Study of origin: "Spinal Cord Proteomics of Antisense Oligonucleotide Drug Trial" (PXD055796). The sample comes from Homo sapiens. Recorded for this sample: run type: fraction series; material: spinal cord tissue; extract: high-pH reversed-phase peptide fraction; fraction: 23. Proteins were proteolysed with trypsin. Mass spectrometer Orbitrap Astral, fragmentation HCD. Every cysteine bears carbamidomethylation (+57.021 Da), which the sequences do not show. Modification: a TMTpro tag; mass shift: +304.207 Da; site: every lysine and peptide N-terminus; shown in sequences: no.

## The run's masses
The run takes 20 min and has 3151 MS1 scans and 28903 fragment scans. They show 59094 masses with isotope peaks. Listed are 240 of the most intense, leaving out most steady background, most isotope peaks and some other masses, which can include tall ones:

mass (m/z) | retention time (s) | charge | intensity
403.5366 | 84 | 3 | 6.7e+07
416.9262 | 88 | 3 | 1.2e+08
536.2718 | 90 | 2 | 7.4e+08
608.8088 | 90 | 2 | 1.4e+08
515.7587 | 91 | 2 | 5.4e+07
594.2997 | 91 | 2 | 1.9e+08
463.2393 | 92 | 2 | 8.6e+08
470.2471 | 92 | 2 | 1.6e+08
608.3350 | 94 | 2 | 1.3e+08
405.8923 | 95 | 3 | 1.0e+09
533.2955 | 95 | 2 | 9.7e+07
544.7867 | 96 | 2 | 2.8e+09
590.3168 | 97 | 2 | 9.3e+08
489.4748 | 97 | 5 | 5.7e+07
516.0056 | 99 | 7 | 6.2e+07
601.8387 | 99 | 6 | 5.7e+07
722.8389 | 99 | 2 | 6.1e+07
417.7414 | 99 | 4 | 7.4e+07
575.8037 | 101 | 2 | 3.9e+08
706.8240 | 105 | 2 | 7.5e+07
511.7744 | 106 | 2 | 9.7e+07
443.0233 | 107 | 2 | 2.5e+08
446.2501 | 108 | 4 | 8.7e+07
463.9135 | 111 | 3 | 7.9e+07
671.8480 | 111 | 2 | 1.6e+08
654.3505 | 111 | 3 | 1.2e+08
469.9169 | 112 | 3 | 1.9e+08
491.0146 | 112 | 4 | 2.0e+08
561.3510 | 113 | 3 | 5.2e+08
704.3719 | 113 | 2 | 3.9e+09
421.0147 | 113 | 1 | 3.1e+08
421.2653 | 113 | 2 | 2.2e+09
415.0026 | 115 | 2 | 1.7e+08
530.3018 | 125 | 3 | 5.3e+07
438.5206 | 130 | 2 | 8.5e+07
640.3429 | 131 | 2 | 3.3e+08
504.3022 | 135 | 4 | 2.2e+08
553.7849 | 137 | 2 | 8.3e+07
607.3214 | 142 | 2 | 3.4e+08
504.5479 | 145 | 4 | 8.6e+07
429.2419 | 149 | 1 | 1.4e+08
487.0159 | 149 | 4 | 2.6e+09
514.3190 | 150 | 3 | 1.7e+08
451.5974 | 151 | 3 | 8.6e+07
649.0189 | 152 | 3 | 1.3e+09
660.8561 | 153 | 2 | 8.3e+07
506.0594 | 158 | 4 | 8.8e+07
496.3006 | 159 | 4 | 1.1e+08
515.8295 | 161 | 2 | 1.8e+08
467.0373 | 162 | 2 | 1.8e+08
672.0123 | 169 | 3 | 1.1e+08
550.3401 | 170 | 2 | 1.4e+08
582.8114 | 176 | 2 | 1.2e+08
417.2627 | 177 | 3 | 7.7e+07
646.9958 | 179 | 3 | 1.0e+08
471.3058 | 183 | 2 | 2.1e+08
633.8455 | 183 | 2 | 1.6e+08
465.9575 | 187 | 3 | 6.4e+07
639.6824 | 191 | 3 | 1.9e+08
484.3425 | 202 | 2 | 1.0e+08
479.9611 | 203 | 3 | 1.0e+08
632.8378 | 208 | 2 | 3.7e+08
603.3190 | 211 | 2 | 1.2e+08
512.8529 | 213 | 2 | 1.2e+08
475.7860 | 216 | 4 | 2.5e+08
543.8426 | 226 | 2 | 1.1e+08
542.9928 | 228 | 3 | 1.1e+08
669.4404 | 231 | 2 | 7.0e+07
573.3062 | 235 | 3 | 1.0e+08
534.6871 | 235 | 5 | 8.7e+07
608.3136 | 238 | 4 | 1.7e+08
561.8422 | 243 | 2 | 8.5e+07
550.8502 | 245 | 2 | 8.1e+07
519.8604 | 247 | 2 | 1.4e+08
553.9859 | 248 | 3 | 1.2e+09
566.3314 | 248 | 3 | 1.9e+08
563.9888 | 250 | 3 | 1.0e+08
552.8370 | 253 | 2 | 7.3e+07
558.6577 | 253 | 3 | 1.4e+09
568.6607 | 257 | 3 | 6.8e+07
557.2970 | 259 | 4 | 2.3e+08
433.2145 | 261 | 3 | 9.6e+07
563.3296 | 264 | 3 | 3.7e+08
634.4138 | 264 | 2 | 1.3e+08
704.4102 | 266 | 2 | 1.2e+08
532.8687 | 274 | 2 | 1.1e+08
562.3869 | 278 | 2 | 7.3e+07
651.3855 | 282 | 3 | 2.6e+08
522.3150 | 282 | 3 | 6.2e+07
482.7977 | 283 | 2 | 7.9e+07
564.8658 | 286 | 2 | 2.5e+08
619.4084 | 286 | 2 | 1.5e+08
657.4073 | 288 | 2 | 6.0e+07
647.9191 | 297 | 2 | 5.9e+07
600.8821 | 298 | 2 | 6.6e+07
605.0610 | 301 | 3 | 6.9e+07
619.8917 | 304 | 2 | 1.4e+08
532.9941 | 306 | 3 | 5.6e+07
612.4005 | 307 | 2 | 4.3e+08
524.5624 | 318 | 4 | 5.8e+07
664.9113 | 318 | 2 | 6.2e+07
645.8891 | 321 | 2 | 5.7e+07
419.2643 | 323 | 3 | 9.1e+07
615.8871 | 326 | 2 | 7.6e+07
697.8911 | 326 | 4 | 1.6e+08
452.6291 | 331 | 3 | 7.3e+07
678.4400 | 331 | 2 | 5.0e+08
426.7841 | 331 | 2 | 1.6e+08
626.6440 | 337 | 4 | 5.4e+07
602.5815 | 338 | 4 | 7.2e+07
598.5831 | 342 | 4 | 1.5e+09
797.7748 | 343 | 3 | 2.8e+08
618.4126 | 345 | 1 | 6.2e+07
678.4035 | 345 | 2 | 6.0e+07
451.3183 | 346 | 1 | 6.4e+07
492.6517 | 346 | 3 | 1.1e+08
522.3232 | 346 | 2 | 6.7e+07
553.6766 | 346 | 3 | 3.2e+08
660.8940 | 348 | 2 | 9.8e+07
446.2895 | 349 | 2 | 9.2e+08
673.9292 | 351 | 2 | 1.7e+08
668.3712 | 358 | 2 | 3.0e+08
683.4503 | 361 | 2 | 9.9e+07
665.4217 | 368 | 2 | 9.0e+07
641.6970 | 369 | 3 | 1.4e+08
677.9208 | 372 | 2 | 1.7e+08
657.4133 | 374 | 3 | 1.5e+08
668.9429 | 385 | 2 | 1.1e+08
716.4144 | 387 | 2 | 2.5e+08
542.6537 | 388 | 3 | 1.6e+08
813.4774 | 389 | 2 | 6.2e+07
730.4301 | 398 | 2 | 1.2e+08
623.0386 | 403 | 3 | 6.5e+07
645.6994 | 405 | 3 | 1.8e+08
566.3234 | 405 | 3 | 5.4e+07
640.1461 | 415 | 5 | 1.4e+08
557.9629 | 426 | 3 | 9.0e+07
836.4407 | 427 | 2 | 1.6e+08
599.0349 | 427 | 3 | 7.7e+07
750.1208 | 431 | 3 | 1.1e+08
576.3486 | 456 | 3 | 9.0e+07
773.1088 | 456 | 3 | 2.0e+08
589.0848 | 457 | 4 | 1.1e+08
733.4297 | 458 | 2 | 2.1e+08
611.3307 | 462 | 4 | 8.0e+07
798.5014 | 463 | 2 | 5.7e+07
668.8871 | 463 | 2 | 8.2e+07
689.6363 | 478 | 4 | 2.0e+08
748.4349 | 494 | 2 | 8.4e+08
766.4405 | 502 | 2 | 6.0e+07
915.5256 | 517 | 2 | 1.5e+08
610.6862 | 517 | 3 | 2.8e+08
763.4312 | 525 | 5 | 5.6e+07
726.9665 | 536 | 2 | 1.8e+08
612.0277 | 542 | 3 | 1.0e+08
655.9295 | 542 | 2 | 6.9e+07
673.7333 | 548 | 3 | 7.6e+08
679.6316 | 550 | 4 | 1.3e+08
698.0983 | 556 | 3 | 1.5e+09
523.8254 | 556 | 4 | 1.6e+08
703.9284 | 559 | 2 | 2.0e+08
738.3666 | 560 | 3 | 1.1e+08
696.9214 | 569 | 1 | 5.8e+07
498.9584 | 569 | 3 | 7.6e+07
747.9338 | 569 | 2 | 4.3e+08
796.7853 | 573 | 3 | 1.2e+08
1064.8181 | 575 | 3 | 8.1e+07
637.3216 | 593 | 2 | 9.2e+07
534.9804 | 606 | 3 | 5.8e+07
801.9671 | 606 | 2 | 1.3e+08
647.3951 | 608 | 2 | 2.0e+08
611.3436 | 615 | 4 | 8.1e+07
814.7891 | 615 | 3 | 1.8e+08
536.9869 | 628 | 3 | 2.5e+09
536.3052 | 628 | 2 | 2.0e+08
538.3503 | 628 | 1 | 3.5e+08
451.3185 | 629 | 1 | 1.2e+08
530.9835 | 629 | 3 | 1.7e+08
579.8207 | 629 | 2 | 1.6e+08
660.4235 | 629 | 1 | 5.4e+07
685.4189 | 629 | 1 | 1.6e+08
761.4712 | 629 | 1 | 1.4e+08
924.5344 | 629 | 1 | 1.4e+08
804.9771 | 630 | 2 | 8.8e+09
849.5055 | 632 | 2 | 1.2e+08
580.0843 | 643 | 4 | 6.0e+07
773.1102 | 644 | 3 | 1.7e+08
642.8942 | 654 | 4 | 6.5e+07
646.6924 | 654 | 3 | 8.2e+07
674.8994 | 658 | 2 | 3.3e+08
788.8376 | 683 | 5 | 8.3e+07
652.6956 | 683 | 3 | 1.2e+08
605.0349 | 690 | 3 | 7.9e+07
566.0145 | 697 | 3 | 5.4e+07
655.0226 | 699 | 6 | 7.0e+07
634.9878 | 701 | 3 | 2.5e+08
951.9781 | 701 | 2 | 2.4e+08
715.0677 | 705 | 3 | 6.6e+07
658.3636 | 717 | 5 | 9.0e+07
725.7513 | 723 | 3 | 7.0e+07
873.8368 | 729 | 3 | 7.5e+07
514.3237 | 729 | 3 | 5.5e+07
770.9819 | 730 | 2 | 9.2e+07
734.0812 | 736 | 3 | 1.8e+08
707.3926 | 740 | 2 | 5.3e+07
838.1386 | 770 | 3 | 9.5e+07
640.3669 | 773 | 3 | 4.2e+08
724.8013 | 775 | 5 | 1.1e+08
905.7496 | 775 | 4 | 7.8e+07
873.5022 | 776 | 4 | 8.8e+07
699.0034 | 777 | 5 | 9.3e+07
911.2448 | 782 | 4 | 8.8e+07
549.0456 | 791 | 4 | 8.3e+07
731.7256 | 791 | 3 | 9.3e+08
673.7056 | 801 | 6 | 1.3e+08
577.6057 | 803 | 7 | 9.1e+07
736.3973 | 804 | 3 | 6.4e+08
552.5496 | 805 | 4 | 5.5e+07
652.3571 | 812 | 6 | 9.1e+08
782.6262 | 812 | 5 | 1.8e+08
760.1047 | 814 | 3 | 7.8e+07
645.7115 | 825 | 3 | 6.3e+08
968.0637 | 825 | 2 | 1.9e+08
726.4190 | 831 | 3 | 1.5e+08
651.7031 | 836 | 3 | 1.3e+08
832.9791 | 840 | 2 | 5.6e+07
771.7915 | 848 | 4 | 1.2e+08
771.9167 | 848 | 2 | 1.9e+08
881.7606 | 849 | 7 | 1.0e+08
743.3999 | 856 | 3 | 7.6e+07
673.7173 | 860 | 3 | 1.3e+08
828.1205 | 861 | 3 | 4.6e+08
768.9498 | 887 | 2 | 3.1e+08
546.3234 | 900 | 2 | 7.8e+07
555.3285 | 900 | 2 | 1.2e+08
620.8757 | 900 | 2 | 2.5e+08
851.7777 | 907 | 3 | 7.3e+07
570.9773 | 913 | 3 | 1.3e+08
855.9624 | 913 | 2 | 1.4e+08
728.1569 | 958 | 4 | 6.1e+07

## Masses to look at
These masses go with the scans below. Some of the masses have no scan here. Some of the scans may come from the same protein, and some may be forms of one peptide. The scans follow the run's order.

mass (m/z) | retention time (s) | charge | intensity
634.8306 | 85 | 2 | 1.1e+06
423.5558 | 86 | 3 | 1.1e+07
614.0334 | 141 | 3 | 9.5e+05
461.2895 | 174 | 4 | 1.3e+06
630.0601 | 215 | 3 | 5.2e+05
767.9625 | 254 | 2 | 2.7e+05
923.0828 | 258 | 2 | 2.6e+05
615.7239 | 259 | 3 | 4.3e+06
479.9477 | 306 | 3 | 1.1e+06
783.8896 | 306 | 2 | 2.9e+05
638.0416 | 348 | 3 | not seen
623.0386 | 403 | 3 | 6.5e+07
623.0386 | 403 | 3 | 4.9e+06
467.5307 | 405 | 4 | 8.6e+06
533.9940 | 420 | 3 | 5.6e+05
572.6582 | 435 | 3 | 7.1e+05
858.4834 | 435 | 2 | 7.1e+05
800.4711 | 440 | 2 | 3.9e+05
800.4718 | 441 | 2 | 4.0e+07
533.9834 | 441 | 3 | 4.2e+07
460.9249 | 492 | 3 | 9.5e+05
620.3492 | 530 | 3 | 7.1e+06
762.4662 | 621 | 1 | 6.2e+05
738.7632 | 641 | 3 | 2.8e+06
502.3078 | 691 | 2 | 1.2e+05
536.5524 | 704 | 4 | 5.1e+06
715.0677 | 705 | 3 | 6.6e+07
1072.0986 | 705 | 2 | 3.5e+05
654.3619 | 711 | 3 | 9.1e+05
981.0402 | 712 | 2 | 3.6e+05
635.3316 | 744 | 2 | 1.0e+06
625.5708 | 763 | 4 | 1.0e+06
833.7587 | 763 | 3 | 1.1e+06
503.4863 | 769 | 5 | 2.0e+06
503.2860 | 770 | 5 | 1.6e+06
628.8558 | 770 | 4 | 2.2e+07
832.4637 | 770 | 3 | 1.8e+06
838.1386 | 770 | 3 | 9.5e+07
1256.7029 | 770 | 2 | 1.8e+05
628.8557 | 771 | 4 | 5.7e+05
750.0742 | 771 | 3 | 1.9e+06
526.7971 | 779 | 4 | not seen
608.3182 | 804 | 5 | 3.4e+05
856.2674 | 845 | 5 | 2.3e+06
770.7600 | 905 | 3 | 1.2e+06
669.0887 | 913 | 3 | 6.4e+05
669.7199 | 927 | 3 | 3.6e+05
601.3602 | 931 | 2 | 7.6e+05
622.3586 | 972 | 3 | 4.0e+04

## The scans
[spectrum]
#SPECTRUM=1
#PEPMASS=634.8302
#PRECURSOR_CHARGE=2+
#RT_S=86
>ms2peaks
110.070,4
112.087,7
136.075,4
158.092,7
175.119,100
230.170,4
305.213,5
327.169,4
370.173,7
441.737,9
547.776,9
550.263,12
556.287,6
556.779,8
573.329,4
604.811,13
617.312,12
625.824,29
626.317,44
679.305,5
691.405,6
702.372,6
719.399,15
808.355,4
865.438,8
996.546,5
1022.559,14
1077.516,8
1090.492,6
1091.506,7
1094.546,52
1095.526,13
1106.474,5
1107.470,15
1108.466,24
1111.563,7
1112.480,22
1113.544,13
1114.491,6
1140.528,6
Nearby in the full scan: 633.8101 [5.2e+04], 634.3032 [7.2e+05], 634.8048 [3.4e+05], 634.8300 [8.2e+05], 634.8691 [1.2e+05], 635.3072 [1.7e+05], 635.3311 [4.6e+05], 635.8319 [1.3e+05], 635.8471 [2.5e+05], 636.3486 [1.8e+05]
ID: REEYPDR [98%]
Protein: Tubulin beta-2A chain (TUBB2A, Q13885) (or a close relative)
Explained peaks: 112.087 (immonium R-NH3), 136.075 (immonium Y), 158.092 (y1-NH3), 175.119 (y1), 305.213 (intact tag), 370.173 (y3-NH3), 441.737 (b4 2+), 547.776 (b6 2+), 550.263 (y4), 573.329 (b2-NH3), 625.824 (p-H2O 2+), 626.317 (p-NH3 2+), 679.305 (y5), 691.405 (a3), 702.372 (b3-NH3), 719.399 (b3), 808.355 (y6), 865.438 (b4-NH3), 1077.516 (b6-NH3), 1094.546 (b6)

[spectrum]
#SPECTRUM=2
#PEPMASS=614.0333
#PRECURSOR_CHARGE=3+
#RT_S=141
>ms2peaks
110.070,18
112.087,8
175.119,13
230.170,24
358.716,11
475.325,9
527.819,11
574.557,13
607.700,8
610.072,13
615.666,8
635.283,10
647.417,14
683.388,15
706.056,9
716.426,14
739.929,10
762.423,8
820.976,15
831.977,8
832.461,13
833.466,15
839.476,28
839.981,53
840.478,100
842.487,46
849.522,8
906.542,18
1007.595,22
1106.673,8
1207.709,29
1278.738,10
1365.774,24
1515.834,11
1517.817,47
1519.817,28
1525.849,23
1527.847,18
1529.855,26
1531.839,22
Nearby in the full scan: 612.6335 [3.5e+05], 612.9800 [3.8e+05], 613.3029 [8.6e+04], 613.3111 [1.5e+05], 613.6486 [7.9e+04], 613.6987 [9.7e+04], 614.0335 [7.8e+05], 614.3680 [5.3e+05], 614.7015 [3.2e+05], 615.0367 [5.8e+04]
ID: GLSATVTGGQKGR [99%]
Protein: Myelin proteolipid protein (PLP1, P60201)
Explained peaks: 112.087 (immonium R-NH3), 175.119 (y1), 475.325 (b2), 647.417 (y3-NH3), 683.388 (y11 2+), 716.426 (b5-H2O), 739.929 (y12 2+), 849.522 (y5), 906.542 (y6), 1007.595 (y7), 1106.673 (y8), 1207.709 (y9), 1278.738 (y10), 1365.774 (y11)

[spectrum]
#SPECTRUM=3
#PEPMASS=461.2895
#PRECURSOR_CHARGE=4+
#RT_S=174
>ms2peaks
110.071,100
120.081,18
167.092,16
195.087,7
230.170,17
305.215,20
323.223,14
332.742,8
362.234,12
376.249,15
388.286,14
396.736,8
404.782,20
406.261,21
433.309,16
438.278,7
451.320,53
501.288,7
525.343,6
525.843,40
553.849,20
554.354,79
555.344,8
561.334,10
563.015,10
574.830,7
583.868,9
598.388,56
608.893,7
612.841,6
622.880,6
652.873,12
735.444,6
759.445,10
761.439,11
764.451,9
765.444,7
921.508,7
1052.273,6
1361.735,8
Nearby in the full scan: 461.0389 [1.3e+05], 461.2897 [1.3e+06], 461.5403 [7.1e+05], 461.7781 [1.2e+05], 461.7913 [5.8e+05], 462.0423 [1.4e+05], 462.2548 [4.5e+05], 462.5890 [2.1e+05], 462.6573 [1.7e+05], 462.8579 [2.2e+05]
ID: AKLEGHFK [99%]
Protein: Ran-binding protein 6 (RANBP6, O60518)
Explained peaks: 110.071 (immonium H), 120.081 (immonium F), 167.092 (int. GH-CO), 195.087 (int. GH), 305.215 (intact tag), 376.249 (b1), 396.736 (y4 2+), 404.782 (b2 2+), 433.309 (y1-H2O), 451.320 (y1), 525.843 (b4 2+), 554.354 (b5 2+), 598.388 (y2), 622.880 (b6 2+), 735.444 (y3), 921.508 (y5)

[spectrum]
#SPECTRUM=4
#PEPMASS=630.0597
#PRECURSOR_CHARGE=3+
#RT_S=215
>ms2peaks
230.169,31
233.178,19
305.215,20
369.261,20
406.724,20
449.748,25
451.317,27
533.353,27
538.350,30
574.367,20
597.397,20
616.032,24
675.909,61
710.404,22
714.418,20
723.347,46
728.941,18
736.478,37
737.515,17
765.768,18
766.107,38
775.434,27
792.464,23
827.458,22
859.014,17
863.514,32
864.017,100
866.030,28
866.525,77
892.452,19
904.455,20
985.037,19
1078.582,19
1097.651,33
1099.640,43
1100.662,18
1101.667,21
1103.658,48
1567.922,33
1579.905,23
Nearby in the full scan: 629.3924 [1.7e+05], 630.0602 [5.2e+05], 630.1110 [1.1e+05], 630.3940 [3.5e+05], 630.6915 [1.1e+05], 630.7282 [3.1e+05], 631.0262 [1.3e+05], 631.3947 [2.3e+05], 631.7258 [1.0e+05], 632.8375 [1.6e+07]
ID: KIQSLGDSK [99%]
Protein: Alanine--tRNA ligase, cytoplasmic (AARS1, P49588)
Explained peaks: 305.215 (intact tag), 369.261 (b1 2+), 451.317 (y1), 533.353 (b4 2+), 538.350 (y2), 675.909 (b7 2+), 710.404 (y4), 737.515 (b1)

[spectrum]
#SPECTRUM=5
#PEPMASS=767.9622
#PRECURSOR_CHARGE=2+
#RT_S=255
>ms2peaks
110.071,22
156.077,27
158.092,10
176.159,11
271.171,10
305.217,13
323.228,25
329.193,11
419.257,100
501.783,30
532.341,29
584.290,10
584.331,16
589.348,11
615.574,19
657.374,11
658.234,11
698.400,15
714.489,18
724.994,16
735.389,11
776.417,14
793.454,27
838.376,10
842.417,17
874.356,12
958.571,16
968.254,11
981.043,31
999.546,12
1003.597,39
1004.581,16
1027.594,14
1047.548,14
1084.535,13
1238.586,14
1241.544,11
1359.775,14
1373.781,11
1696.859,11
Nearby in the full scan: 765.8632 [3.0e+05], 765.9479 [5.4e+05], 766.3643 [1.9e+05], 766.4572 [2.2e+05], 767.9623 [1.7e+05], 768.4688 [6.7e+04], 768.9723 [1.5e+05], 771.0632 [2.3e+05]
ID: NLPINGNGK [98%]
Protein: Glutathione S-transferase P (GSTP1, P09211)
Explained peaks: 305.217 (intact tag), 419.257 (b1), 532.341 (b2), 776.417 (y5-NH3), 793.454 (y5), 1003.597 (y7), 1027.594 (b7)

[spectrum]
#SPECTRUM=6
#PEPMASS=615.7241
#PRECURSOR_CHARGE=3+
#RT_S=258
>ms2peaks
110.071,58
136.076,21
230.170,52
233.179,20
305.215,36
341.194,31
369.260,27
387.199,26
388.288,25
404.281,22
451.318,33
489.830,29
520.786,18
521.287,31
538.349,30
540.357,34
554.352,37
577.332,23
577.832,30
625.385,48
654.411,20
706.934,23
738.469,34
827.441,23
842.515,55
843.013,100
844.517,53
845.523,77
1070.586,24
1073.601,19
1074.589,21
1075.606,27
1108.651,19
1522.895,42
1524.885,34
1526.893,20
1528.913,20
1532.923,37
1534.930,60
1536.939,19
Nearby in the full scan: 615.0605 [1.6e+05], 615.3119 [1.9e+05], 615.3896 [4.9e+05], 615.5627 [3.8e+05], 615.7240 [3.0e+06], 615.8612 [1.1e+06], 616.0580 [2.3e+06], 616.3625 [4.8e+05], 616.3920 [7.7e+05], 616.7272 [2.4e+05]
ID: KLQELSSK [99%]
Protein: Fatty acid synthase (FASN, P49327)
Explained peaks: 305.215 (intact tag), 369.260 (b1 2+), 451.318 (y1), 489.830 (b3 2+), 538.349 (y2), 554.352 (b4 2+), 625.385 (y3), 654.411 (b6 2+), 738.469 (y4), 1108.651 (y7)

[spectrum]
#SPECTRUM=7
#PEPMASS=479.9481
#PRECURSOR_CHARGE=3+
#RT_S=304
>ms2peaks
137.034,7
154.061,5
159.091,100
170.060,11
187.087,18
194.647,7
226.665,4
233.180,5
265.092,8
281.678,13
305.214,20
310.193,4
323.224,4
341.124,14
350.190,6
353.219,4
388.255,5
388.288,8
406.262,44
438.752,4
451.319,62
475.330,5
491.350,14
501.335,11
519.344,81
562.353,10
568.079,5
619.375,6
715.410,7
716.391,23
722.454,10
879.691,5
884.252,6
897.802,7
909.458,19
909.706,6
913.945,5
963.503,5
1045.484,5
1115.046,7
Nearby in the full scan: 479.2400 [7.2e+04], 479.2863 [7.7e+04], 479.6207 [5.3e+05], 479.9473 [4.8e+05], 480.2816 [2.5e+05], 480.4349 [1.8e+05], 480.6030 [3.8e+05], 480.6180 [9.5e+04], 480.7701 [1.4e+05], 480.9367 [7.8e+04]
ID: TLWNGQ[-17.0265]K [60%]; else TLWN[-17.0265]GQK [5%]
Too few site-determining ions to place the modification firmly.
Protein: Adenylyl cyclase-associated protein 1 (CAP1, Q01518), if the peptide is right
Explained peaks (first sequence): 159.091 (immonium W), 281.678 (y2 2+), 305.214 (intact tag), 310.193 (y3 2+), 406.262 (b1), 451.319 (y1), 491.350 (a2), 501.335 (b2-H2O), 519.344 (b2), 562.353 (y2), 619.375 (y3), 715.410 (y4-H2O), 716.391 (y4-NH3)

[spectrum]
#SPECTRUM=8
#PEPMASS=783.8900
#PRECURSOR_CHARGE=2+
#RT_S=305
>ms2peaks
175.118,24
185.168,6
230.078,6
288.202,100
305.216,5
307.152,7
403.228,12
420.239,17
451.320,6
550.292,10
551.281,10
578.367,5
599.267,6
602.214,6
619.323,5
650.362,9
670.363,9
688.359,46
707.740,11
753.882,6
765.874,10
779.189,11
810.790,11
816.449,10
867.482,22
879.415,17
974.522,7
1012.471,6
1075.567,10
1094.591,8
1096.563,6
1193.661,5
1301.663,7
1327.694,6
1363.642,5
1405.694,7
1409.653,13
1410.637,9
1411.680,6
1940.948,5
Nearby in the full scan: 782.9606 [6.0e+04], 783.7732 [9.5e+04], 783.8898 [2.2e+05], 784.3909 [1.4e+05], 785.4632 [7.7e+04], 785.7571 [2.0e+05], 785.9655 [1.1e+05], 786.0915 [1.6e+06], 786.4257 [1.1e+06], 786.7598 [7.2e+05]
ID: DMVNDGVEDLR [99%]
Protein: Glutathione S-transferase P (GSTP1, P09211)
Explained peaks: 175.118 (y1), 230.078 (int. ND), 288.202 (y2), 403.228 (y3), 420.239 (b1), 551.281 (b2), 688.359 (y6), 879.415 (b5)

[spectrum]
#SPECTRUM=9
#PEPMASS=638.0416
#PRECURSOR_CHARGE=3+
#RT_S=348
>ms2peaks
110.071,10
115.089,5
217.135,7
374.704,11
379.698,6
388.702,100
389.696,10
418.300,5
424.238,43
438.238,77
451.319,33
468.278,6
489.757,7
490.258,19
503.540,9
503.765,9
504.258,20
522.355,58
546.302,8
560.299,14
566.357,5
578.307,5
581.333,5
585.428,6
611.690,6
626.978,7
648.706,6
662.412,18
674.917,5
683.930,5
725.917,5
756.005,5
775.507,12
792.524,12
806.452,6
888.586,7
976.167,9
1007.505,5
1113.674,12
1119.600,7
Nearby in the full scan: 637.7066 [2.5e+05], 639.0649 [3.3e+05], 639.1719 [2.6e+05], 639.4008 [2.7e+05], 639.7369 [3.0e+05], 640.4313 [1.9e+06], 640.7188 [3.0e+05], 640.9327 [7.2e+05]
ID: YHGNVMLLRAK with an M+2 precursor [60%]; else YHGN[+0.9840]VMLLRAK with an M+1 precursor [25%]
Deamidation and a 13C precursor both add about 1 Da.
Protein: Fatty acid synthase (FASN, P49327)
Explained peaks (first sequence): 110.071 (immonium H), 379.698 (b4-H2O 2+), 388.702 (b4 2+), 438.238 (b5 2+), 451.319 (y1), 468.278 (b1), 503.765 (b6 2+), 522.355 (y2), 560.299 (b7 2+), 1119.600 (b7)

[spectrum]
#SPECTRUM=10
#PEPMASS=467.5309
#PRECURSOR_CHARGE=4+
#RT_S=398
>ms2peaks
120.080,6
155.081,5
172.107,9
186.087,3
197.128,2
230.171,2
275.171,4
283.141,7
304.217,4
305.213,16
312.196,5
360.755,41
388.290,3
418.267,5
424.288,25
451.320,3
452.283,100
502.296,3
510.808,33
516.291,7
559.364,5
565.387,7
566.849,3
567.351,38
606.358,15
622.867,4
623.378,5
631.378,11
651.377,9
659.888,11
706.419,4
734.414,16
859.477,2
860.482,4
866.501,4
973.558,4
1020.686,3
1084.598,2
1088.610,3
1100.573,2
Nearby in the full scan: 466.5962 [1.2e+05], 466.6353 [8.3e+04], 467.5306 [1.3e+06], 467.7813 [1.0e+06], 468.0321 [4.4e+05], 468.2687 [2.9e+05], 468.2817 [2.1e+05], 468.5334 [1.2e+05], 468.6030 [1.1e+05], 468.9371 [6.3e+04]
ID: FPGQLNADLRK [99%]
Protein: Tubulin beta-2A chain (TUBB2A, Q13885) (or a close relative)
Explained peaks: 120.080 (immonium F), 155.081 (int. PG), 186.087 (int. GQ), 283.141 (int. PGQ), 304.217 (y2 2+), 305.213 (intact tag), 360.755 (y3 2+), 418.267 (y4 2+), 424.288 (a1), 451.320 (y1), 452.283 (b1), 502.296 (y6-NH3 2+), 510.808 (y6 2+), 567.351 (y7 2+), 606.358 (b3), 622.867 (y8-NH3 2+), 631.378 (y8 2+), 651.377 (y9-NH3 2+), 659.888 (y9 2+), 706.419 (a4), 734.414 (b4)

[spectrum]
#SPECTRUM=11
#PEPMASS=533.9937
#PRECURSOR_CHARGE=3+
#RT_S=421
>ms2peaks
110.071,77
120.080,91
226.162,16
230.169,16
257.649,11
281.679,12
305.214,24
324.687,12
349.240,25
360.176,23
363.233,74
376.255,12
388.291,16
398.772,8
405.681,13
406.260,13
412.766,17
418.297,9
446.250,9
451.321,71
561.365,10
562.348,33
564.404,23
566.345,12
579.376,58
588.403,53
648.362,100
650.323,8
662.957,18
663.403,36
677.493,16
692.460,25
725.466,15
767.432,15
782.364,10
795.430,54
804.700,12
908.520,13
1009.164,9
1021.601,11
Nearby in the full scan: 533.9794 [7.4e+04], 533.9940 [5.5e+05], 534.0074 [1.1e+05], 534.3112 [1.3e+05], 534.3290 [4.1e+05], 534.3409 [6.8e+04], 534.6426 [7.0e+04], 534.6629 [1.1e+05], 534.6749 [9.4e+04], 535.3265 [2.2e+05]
ID: TQNFLIQK [99%]
Protein: B-cell lymphoma/leukemia 10 (BCL10, O95999)
Explained peaks: 120.080 (immonium F), 226.162 (y1 2+), 281.679 (y2-NH3 2+), 305.214 (intact tag), 406.260 (b1), 451.321 (y1), 561.365 (y2-H2O), 562.348 (y2-NH3), 579.376 (y2), 648.362 (b3), 692.460 (y3), 767.432 (a4), 795.430 (b4), 908.520 (b5), 1021.601 (b6)

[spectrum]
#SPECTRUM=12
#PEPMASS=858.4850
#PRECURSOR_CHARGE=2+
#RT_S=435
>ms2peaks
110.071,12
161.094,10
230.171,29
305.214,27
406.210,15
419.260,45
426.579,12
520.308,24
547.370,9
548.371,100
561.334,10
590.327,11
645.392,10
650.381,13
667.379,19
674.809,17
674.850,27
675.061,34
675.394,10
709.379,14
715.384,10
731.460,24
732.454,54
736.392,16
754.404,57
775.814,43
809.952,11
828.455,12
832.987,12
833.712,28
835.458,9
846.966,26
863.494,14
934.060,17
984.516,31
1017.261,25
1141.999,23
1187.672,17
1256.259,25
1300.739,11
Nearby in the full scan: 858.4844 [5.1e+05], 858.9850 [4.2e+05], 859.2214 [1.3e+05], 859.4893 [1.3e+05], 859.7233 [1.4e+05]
ID: NTFSVMPSPK [99%]
Protein: Tubulin beta-2A chain (TUBB2A, Q13885) (or a close relative)
Explained peaks: 305.214 (intact tag), 419.260 (b1), 520.308 (b2), 548.371 (y2), 590.327 (y8-NH3 2+), 667.379 (b3), 732.454 (y4), 736.392 (b4-H2O), 754.404 (b4), 835.458 (b5-H2O), 863.494 (y5), 984.516 (b6)

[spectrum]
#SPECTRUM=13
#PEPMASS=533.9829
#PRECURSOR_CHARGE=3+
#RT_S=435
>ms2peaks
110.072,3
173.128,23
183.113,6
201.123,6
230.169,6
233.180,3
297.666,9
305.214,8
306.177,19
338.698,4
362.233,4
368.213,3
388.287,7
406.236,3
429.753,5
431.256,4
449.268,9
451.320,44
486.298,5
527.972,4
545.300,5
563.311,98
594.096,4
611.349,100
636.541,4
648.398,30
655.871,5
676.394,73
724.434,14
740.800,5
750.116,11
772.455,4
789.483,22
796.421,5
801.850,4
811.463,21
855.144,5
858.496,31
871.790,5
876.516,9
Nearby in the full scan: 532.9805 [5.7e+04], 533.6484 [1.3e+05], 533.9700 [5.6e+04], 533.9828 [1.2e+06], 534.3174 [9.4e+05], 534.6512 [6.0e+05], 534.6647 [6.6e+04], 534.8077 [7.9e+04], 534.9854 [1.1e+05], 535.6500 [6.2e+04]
ID: GSNLLSICK [99%]
Protein: Myelin proteolipid protein (PLP1, P60201)
Explained peaks: 173.128 (int. LS-CO), 183.113 (int. LS-H2O), 201.123 (int. LS), 297.666 (y2-NH3 2+), 305.214 (intact tag), 306.177 (y2 2+), 362.233 (b1), 406.236 (y4 2+), 431.256 (b2-H2O), 449.268 (b2), 451.320 (y1), 545.300 (b3-H2O), 563.311 (b3), 611.349 (y2), 648.398 (a4), 676.394 (b4), 724.434 (y3), 772.455 (b5-NH3), 789.483 (b5), 811.463 (y4), 858.496 (b6-H2O), 876.516 (b6)

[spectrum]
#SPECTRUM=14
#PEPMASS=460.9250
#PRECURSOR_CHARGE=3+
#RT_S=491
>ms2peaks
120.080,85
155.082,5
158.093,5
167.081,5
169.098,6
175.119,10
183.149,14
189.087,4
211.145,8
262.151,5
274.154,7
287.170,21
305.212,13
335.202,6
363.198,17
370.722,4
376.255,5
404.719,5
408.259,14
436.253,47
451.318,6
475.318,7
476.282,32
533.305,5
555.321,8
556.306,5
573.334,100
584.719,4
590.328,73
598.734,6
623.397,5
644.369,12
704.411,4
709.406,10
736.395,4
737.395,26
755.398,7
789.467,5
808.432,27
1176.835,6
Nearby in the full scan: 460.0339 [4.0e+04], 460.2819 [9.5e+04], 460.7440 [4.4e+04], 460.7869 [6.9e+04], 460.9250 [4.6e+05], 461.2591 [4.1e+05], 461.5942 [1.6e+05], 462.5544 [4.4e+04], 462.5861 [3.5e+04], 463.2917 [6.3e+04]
ID: MPGFAPLTSR [99%]
Protein: Tubulin beta-2A chain (TUBB2A, Q13885) (or a close relative)
Explained peaks: 120.080 (immonium F), 155.082 (int. PG), 158.093 (y1-NH3), 169.098 (int. AP), 175.119 (y1), 183.149 (int. PL-CO), 189.087 (int. TS), 211.145 (int. PL), 262.151 (y2), 287.170 (y5 2+), 305.212 (intact tag), 363.198 (y3), 408.259 (a1), 436.253 (b1), 476.282 (y4), 533.305 (b2), 555.321 (y5-H2O), 556.306 (y5-NH3), 573.334 (y5), 590.328 (b3), 644.369 (y6), 709.406 (a4), 737.395 (b4), 808.432 (b5)

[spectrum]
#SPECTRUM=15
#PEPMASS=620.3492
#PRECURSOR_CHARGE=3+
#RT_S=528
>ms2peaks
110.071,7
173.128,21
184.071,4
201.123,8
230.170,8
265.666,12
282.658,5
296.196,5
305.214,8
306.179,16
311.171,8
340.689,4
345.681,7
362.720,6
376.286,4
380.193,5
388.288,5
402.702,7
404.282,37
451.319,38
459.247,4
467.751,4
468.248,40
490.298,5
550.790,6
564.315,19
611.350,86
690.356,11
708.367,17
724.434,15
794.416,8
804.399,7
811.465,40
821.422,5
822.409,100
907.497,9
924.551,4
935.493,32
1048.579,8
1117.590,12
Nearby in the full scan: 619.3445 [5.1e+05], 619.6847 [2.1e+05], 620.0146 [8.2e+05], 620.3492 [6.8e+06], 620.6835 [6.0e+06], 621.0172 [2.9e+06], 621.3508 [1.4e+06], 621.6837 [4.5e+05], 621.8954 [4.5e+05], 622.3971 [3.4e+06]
Against scan 13, this peptide measures about 259.10 Da heavier. The peaks in common include that scan's y1, y2, y2 2+, y3 and y4. Shifted by that mass: scan 13's b2 to 708.367 (b4 here), b3 to 822.409 (b5 here), b4 to 935.493 (b6 here), b5 to 1048.579 (b7 here).
ID: VCGSNLLSICK [99%]
Protein: Myelin proteolipid protein (PLP1, P60201)
Explained peaks: 173.128 (int. LS-CO), 201.123 (int. LS), 305.214 (intact tag), 306.179 (y2 2+), 362.720 (y3 2+), 376.286 (a1), 404.282 (b1), 451.319 (y1), 564.315 (b2), 611.350 (y2), 690.356 (b4-H2O), 708.367 (b4), 724.434 (y3), 794.416 (a5), 804.399 (b5-H2O), 811.465 (y4), 822.409 (b5), 907.497 (a6), 924.551 (y5), 935.493 (b6), 1048.579 (b7), 1117.590 (b8-H2O)

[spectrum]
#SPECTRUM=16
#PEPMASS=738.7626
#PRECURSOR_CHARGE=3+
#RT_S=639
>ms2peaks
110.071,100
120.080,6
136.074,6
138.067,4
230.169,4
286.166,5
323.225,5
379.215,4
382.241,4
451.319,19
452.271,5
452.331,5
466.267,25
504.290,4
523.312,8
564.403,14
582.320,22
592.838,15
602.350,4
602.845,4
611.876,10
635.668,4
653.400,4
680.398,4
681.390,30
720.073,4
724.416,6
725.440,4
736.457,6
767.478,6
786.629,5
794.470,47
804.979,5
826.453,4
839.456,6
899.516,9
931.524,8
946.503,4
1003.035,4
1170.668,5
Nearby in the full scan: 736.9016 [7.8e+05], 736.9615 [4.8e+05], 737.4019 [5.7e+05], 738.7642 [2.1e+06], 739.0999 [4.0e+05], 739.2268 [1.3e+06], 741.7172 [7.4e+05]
ID: GGYVLHIGTIYGDLK [99%]
Protein: Alanine--tRNA ligase, cytoplasmic (AARS1, P49588)
Explained peaks: 110.071 (immonium H), 136.074 (immonium Y), 451.319 (y1), 466.267 (b6 2+), 564.403 (y2), 582.320 (b3), 592.838 (b9-H2O 2+), 681.390 (b4), 736.457 (y4), 794.470 (b5), 899.516 (y5), 931.524 (b6), 1170.668 (y8)

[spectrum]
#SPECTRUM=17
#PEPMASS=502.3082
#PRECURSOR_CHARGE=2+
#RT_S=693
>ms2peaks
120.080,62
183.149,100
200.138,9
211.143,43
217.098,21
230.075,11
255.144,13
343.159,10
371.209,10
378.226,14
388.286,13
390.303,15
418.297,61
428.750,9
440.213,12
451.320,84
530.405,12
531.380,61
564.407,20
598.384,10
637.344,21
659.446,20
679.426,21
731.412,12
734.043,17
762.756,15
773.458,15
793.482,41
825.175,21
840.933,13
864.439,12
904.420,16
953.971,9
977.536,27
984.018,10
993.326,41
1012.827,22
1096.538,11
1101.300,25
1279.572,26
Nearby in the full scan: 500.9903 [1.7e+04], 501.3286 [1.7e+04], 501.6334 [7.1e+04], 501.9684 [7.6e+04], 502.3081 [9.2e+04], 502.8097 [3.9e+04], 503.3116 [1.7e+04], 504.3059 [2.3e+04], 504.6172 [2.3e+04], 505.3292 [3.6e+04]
ID: unidentified

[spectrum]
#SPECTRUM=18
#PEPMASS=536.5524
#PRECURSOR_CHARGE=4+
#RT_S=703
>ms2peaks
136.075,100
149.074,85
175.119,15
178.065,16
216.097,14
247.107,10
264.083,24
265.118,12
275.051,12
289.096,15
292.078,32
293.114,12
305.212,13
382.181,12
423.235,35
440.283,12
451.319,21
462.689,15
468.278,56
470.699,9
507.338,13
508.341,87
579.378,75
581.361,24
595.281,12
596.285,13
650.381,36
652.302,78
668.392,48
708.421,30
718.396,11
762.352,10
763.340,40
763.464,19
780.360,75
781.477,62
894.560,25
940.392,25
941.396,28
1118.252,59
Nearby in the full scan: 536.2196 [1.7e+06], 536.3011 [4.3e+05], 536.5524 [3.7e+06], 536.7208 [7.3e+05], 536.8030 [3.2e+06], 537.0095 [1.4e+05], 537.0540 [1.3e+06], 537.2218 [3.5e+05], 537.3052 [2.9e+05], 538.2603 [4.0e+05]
ID: YISLIYTNYEAGK [99%]
Protein: Glutathione S-transferase P (GSTP1, P09211)
Explained peaks: 136.075 (immonium Y), 216.097 (int. TN), 247.107 (int. YT-H2O), 265.118 (int. YT), 293.114 (int. YE), 305.212 (intact tag), 440.283 (a1), 451.319 (y1), 468.278 (b1), 508.341 (y2), 579.378 (y3), 581.361 (b2), 650.381 (b3-H2O), 668.392 (b3), 708.421 (y4), 763.464 (b4-H2O), 781.477 (b4), 894.560 (b5)

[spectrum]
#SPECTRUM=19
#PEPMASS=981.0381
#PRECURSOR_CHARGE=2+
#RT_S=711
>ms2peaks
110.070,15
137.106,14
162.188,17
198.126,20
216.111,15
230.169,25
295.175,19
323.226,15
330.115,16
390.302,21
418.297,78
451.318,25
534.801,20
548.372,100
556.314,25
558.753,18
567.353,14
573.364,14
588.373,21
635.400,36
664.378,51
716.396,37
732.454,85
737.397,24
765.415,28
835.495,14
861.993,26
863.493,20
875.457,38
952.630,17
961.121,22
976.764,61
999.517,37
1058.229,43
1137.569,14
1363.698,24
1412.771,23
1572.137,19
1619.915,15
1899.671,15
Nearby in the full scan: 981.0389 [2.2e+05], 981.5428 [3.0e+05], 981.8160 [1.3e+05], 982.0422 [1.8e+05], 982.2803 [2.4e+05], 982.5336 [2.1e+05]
Relative to scan 12, this peptide measures about 245.11 Da heavier. Shared peaks include scan 12's y2, y4 and y5. Shifted by that mass: scan 12's b2 to 765.415 (b4 here), b4 to 999.517 (b6 here).
ID: IMN[+0.9840]TFSVMPSPK [90%]
Protein: Tubulin beta-2A chain (TUBB2A, Q13885) (or a close relative)
Explained peaks: 390.302 (a1), 418.297 (b1), 451.318 (y1), 548.372 (y2), 635.400 (y3), 732.454 (y4), 765.415 (b4), 863.493 (y5), 999.517 (b6)

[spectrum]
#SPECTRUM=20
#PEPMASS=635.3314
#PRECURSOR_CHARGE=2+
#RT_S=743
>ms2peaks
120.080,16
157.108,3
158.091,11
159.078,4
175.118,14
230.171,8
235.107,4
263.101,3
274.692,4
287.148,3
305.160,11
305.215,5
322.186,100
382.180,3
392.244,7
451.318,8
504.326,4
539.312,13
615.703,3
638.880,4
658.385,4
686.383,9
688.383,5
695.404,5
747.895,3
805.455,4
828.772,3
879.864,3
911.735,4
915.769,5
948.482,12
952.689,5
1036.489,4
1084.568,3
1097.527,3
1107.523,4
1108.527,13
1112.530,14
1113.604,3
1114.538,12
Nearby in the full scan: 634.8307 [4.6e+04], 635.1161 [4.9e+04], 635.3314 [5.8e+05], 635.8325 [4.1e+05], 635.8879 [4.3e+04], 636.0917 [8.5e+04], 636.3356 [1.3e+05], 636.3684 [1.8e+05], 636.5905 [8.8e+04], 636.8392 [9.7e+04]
ID: SFFFDFR [95%]
Protein: Fatty acid synthase (FASN, P49327)
Explained peaks: 120.080 (immonium F), 157.108 (y1-H2O), 158.091 (y1-NH3), 175.118 (y1), 235.107 (int. FD-CO), 263.101 (int. FD), 305.160 (y2-NH3), 305.215 (intact tag), 322.186 (y2), 392.244 (b1), 539.312 (b2), 658.385 (a3), 686.383 (b3), 948.482 (b5)

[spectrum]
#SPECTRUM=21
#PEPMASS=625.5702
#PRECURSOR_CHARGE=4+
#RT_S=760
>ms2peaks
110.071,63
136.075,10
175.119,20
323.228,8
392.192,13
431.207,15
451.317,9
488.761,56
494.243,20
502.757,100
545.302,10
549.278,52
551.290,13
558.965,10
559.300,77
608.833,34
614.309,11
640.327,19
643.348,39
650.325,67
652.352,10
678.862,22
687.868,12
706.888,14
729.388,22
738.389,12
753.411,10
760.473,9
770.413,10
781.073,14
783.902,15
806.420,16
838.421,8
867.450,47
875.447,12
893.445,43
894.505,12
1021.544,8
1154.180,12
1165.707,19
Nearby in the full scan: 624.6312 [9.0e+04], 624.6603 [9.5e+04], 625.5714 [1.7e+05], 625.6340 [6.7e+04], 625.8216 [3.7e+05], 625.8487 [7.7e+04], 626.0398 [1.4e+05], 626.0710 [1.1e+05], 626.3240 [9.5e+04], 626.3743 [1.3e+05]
ID: YGDLNHLVSATMSGVTTCLR [99%]
Protein: Tubulin beta-2A chain (TUBB2A, Q13885) (or a close relative)
Explained peaks: 110.071 (immonium H), 136.075 (immonium Y), 175.119 (y1), 431.207 (y3-NH3), 494.243 (b6-NH3 2+), 502.757 (b6 2+), 549.278 (y4), 559.300 (b7 2+), 608.833 (b8 2+), 640.327 (b3), 643.348 (b9-H2O 2+), 650.325 (y5), 652.352 (b9 2+), 678.862 (b10-H2O 2+), 687.868 (b10 2+), 729.388 (b11-H2O 2+), 738.389 (b11 2+), 753.411 (b4), 806.420 (y7), 838.421 (b13-H2O 2+), 867.450 (b5), 875.447 (y8-H2O), 893.445 (y8)

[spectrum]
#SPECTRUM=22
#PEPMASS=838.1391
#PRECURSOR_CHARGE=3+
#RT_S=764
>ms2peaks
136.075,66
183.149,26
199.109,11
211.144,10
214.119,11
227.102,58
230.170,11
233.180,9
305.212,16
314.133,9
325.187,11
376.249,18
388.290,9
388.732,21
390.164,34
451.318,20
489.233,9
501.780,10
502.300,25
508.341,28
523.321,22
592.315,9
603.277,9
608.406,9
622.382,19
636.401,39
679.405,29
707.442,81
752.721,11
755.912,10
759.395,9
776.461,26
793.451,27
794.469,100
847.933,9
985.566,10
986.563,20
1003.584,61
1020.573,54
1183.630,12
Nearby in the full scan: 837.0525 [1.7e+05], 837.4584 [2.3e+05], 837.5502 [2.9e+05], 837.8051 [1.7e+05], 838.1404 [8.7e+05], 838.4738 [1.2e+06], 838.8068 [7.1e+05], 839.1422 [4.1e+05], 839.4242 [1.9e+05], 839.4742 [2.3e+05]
ID: AFLASPEYVNLPINGNGK [99%]
Protein: Glutathione S-transferase P (GSTP1, P09211)
Explained peaks: 136.075 (immonium Y), 183.149 (int. LP-CO), 199.109 (int. PE-CO), 211.144 (int. LP), 214.119 (int. VN), 227.102 (int. PE), 305.212 (intact tag), 314.133 (int. SPE), 325.187 (int. NLP), 376.249 (b1), 390.164 (int. PEY), 451.318 (y1), 489.233 (int. PEYV), 502.300 (y7 2+), 508.341 (y2), 523.321 (b2), 603.277 (int. PEYVN), 608.406 (a3), 622.382 (y3), 636.401 (b3), 679.405 (y4), 707.442 (b4), 776.461 (b5-H2O), 793.451 (y5), 794.469 (b5), 986.563 (y7-NH3), 1003.584 (y7), 1020.573 (b7), 1183.630 (b8)

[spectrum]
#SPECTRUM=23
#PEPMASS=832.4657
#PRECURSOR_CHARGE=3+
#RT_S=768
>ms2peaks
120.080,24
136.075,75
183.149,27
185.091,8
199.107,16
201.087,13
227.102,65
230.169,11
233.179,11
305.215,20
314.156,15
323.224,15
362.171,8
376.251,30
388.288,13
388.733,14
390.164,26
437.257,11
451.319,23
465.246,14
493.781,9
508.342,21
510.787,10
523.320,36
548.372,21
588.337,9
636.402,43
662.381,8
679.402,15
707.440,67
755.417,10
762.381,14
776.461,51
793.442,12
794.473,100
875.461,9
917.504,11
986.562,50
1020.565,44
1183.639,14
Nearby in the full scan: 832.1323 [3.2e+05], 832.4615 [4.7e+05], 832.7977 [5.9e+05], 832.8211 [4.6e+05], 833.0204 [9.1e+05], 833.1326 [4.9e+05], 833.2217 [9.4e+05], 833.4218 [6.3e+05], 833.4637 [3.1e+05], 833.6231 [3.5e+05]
ID: no reliable match

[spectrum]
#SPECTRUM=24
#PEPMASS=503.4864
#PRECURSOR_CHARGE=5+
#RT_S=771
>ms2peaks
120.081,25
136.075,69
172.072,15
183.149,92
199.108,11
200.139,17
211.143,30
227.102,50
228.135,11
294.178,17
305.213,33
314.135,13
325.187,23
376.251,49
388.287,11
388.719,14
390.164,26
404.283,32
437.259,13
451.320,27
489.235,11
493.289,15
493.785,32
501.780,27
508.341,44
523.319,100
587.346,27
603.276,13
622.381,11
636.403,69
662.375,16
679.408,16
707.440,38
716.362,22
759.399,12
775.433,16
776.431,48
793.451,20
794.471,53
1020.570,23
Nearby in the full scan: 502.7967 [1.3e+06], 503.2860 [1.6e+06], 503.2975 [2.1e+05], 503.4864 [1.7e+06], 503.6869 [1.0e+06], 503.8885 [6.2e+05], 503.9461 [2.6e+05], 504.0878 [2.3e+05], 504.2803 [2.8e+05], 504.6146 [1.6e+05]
ID: AFLASPEYVNLPINGNGK with an M+1 precursor [99%]
Protein: Glutathione S-transferase P (GSTP1, P09211)
Explained peaks: 120.081 (immonium F), 136.075 (immonium Y), 172.072 (int. NG), 183.149 (int. LP-CO), 199.108 (int. PE-CO), 200.139 (int. NL-CO), 211.143 (int. LP), 227.102 (int. PE), 228.135 (int. NL), 305.213 (intact tag), 314.135 (int. SPE), 325.187 (int. NLP), 376.251 (b1), 390.164 (int. PEY), 451.320 (y1), 489.235 (int. PEYV), 493.785 (y7-NH3 2+), 508.341 (y2), 523.319 (b2), 603.276 (int. PEYVN), 622.381 (y3), 636.403 (b3), 662.375 (y4-NH3), 679.408 (y4), 707.440 (b4), 716.362 (int. PEYVNL), 793.451 (y5), 794.471 (b5), 1020.570 (b7)

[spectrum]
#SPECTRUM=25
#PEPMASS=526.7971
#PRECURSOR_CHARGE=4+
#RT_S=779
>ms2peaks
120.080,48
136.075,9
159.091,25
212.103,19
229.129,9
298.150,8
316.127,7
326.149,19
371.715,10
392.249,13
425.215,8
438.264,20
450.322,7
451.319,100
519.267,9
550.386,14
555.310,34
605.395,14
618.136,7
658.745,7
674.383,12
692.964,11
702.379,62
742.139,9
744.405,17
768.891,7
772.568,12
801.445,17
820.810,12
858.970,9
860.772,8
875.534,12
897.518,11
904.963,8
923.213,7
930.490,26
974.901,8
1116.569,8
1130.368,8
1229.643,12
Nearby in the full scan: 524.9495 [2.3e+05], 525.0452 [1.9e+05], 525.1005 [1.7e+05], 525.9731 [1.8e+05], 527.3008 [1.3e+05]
ID: SYFVEWIPNNVK [99%]
Protein: Tubulin beta-2A chain (TUBB2A, Q13885) (or a close relative)
Explained peaks: 120.080 (immonium F), 136.075 (immonium Y), 159.091 (immonium W), 212.103 (int. PN), 316.127 (int. EW), 326.149 (int. PNN), 392.249 (b1), 425.215 (int. PNNV), 438.264 (y5 2+), 451.319 (y1), 550.386 (y2), 555.310 (b2), 674.383 (a3), 702.379 (b3), 801.445 (b4), 875.534 (y5), 930.490 (b5), 1116.569 (b6), 1229.643 (b7)

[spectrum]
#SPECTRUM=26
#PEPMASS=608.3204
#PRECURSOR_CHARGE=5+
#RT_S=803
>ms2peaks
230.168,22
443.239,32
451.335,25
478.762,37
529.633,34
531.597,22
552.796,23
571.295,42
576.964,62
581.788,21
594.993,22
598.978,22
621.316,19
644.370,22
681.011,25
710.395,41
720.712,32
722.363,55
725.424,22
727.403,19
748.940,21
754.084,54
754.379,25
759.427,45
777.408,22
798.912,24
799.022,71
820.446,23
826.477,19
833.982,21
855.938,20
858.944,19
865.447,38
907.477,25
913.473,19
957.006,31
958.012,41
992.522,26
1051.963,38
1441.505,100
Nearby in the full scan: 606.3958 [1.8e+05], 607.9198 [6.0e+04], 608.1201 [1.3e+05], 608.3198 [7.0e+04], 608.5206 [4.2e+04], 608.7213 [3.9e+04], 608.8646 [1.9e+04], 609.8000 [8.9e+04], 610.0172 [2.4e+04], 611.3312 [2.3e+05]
ID: HSQDLAFLSM[+15.9949]LNDIAAVPATAMPFR with an M+1 precursor [40%]
Protein: Fatty acid synthase (FASN, P49327), if the peptide is right
Explained peaks: 443.239 (b5 2+), 478.762 (b6 2+), 621.316 (y5), 722.363 (y6), 754.379 (b4-H2O)

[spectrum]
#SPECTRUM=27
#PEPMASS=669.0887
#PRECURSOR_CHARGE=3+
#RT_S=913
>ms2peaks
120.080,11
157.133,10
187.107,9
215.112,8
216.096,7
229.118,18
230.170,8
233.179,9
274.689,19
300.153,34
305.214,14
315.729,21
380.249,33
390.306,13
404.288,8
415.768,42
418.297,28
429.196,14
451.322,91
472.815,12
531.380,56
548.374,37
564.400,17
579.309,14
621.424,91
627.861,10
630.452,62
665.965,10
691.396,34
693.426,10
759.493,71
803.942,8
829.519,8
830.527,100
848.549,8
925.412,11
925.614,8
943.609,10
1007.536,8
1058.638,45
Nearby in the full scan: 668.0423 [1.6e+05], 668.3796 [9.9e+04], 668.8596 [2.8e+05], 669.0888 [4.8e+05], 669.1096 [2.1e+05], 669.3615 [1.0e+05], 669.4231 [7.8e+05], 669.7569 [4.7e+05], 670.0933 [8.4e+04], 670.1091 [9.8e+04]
ID: LLVEALDVNIGIK [99%]
Protein: Gamma-butyrobetaine dioxygenase (BBOX1, O75936)
Explained peaks: 229.118 (int. VE), 300.153 (int. VEA), 305.214 (intact tag), 390.306 (a1), 418.297 (b1), 429.196 (int. EALD), 451.322 (y1), 531.380 (b2), 564.400 (y2), 621.424 (y3), 630.452 (b3), 759.493 (b4), 830.527 (b5), 848.549 (y5), 943.609 (b6), 1058.638 (b7)

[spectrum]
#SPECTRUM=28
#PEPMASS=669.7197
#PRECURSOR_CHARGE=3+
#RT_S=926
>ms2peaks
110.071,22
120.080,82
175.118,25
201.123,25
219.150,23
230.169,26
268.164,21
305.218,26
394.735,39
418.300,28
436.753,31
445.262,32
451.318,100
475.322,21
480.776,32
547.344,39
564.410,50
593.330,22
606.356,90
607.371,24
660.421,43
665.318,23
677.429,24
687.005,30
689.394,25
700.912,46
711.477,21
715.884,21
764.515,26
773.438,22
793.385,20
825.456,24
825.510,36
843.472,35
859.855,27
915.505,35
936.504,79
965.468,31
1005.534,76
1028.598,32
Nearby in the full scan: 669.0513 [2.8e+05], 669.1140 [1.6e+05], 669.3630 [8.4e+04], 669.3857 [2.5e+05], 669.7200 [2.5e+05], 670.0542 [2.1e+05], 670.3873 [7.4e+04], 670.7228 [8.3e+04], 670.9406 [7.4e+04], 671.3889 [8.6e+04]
ID: LEIM[+15.9949]EFVNFLK [99%]
Protein: Mitochondrial inner membrane m-AAA protease component AFG3L2 (AFG3L2, Q9Y4W6)
Explained peaks: 120.080 (immonium F), 418.300 (b1), 451.318 (y1), 547.344 (b2), 564.410 (y2), 660.421 (b3), 711.477 (y3), 825.510 (y4), 936.504 (b5)

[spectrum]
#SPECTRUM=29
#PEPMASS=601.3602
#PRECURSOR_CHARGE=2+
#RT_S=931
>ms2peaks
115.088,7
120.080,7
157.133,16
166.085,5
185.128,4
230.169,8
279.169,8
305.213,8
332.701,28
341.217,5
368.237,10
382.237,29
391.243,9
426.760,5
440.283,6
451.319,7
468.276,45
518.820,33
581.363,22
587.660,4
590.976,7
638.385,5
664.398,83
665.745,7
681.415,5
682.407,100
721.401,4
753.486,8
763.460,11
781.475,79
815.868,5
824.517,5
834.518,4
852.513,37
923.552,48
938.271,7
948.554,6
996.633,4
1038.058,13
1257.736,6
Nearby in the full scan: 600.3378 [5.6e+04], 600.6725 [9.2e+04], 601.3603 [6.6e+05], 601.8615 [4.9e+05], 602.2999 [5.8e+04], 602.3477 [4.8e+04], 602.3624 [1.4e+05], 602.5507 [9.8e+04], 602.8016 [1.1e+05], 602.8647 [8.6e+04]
ID: YLTVAAIF [99%]
Protein: Tubulin beta-2A chain (TUBB2A, Q13885) (or a close relative)
Explained peaks: 120.080 (immonium F), 157.133 (int. AI-CO), 166.085 (y1), 185.128 (int. AI), 279.169 (y2), 305.213 (intact tag), 440.283 (a1), 468.276 (b1), 581.363 (b2), 664.398 (b3-H2O), 682.407 (b3), 753.486 (a4), 763.460 (b4-H2O), 781.475 (b4), 824.517 (a5), 852.513 (b5), 923.552 (b6)

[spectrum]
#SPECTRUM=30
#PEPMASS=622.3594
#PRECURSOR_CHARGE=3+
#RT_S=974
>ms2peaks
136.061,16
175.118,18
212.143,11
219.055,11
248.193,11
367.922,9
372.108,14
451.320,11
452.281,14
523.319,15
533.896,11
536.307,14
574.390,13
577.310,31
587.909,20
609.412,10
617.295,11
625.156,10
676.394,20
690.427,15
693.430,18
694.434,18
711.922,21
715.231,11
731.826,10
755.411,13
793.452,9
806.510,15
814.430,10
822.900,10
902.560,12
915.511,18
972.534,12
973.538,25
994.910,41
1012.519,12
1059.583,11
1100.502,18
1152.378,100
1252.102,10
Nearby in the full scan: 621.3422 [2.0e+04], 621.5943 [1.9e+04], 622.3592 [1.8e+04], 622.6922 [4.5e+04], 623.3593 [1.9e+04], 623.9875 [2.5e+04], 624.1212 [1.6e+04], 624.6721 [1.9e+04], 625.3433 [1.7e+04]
ID: FALGLSGGS[-18.0106]LVSMLAR [85%]
Protein: 6-phosphogluconolactonase (PGLS, O95336)
Explained peaks: 175.118 (y1), 452.281 (b1), 523.319 (b2), 577.310 (y5), 676.394 (y6), 693.430 (b4), 806.510 (b5), 915.511 (y9), 972.534 (y10)

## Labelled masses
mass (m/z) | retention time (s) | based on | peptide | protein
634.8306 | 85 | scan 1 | REEYPDR | TUBB2A (or a close relative)
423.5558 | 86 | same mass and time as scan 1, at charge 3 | REEYPDR | TUBB2A (or a close relative)
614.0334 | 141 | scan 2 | GLSATVTGGQKGR | PLP1
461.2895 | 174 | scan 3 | AKLEGHFK | RANBP6
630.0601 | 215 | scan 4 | KIQSLGDSK | AARS1
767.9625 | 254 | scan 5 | NLPINGNGK | GSTP1
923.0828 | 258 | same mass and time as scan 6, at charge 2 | KLQELSSK | FASN
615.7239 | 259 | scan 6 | KLQELSSK | FASN
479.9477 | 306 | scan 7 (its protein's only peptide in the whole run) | TLWNGQ[-17.0265]K (uncertain) | CAP1, if the peptide is right (rests on one peptide)
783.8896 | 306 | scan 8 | DMVNDGVEDLR | GSTP1
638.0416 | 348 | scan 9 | YHGNVMLLRAK with an M+2 precursor (uncertain) | FASN
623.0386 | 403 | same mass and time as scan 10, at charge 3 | FPGQLNADLRK | TUBB2A (or a close relative)
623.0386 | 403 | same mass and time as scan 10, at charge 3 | FPGQLNADLRK | TUBB2A (or a close relative)
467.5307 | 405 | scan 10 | FPGQLNADLRK | TUBB2A (or a close relative)
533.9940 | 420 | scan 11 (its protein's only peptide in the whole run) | TQNFLIQK | BCL10 (rests on one peptide)
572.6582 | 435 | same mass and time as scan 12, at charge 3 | NTFSVMPSPK | TUBB2A (or a close relative)
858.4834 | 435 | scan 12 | NTFSVMPSPK | TUBB2A (or a close relative)
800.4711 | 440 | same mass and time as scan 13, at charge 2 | GSNLLSICK | PLP1
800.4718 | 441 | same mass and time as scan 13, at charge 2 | GSNLLSICK | PLP1
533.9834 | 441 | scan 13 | GSNLLSICK | PLP1
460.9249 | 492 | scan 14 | MPGFAPLTSR | TUBB2A (or a close relative)
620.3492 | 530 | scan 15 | VCGSNLLSICK | PLP1
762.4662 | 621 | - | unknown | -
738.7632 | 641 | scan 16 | GGYVLHIGTIYGDLK | AARS1
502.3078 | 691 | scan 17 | unknown | -
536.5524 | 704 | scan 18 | YISLIYTNYEAGK | GSTP1
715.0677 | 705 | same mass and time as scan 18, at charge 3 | YISLIYTNYEAGK | GSTP1
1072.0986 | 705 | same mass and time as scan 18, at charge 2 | YISLIYTNYEAGK | GSTP1
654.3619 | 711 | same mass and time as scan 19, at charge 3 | IMN[+0.9840]TFSVMPSPK | TUBB2A (or a close relative)
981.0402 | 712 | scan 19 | IMN[+0.9840]TFSVMPSPK | TUBB2A (or a close relative)
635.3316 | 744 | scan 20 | SFFFDFR | FASN
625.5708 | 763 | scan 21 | YGDLNHLVSATMSGVTTCLR | TUBB2A (or a close relative)
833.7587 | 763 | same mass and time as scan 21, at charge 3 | YGDLNHLVSATMSGVTTCLR | TUBB2A (or a close relative)
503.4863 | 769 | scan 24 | AFLASPEYVNLPINGNGK with an M+1 precursor | GSTP1
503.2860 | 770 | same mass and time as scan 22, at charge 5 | AFLASPEYVNLPINGNGK | GSTP1
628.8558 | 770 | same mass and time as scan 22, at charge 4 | AFLASPEYVNLPINGNGK | GSTP1
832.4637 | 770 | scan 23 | unknown | -
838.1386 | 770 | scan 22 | AFLASPEYVNLPINGNGK | GSTP1
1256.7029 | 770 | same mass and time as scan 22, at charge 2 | AFLASPEYVNLPINGNGK | GSTP1
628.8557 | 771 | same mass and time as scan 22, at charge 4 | AFLASPEYVNLPINGNGK | GSTP1
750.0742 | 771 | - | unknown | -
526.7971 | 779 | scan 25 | SYFVEWIPNNVK | TUBB2A (or a close relative)
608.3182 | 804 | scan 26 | HSQDLAFLSM[+15.9949]LNDIAAVPATAMPFR with an M+1 precursor (only a guess) | FASN, if the peptide is right
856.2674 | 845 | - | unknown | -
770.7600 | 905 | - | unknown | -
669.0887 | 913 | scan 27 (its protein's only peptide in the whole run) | LLVEALDVNIGIK | BBOX1 (rests on one peptide)
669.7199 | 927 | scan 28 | LEIM[+15.9949]EFVNFLK | AFG3L2
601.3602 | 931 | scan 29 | YLTVAAIF | TUBB2A (or a close relative)
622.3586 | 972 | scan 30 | FALGLSGGS[-18.0106]LVSMLAR | PGLS

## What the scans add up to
- Scans 1, 10, 12, 14, 19, 21, 25 and 29: 8 peptides of Tubulin beta-2A chain (TUBB2A, Q13885). These scans cover residues 156-174, 222-252, 267-276, 310-317 and 339-350 of its 445 residues. Each could also come from a close relative.
- Scans 2, 13 and 15: 3 peptides of Myelin proteolipid protein (PLP1, P60201). These scans cover residues 112-124 and 219-229 of its 277 residues.
- Scans 4 and 16: 2 peptides of Alanine--tRNA ligase, cytoplasmic (AARS1, P49588). These scans cover residues 396-404 and 570-584 of its 968 residues.
- Scans 5, 8, 18, 22 and 24: 4 peptides of Glutathione S-transferase P (GSTP1, P09211). These scans cover residues 91-101, 104-116 and 192-209 of its 210 residues.
- Scans 6, 9 and 20: 3 peptides of Fatty acid synthase (FASN, P49327). These scans cover residues 145-151, 2186-2193 and 2439-2449 of its 2511 residues. Scan 26 may belong here too.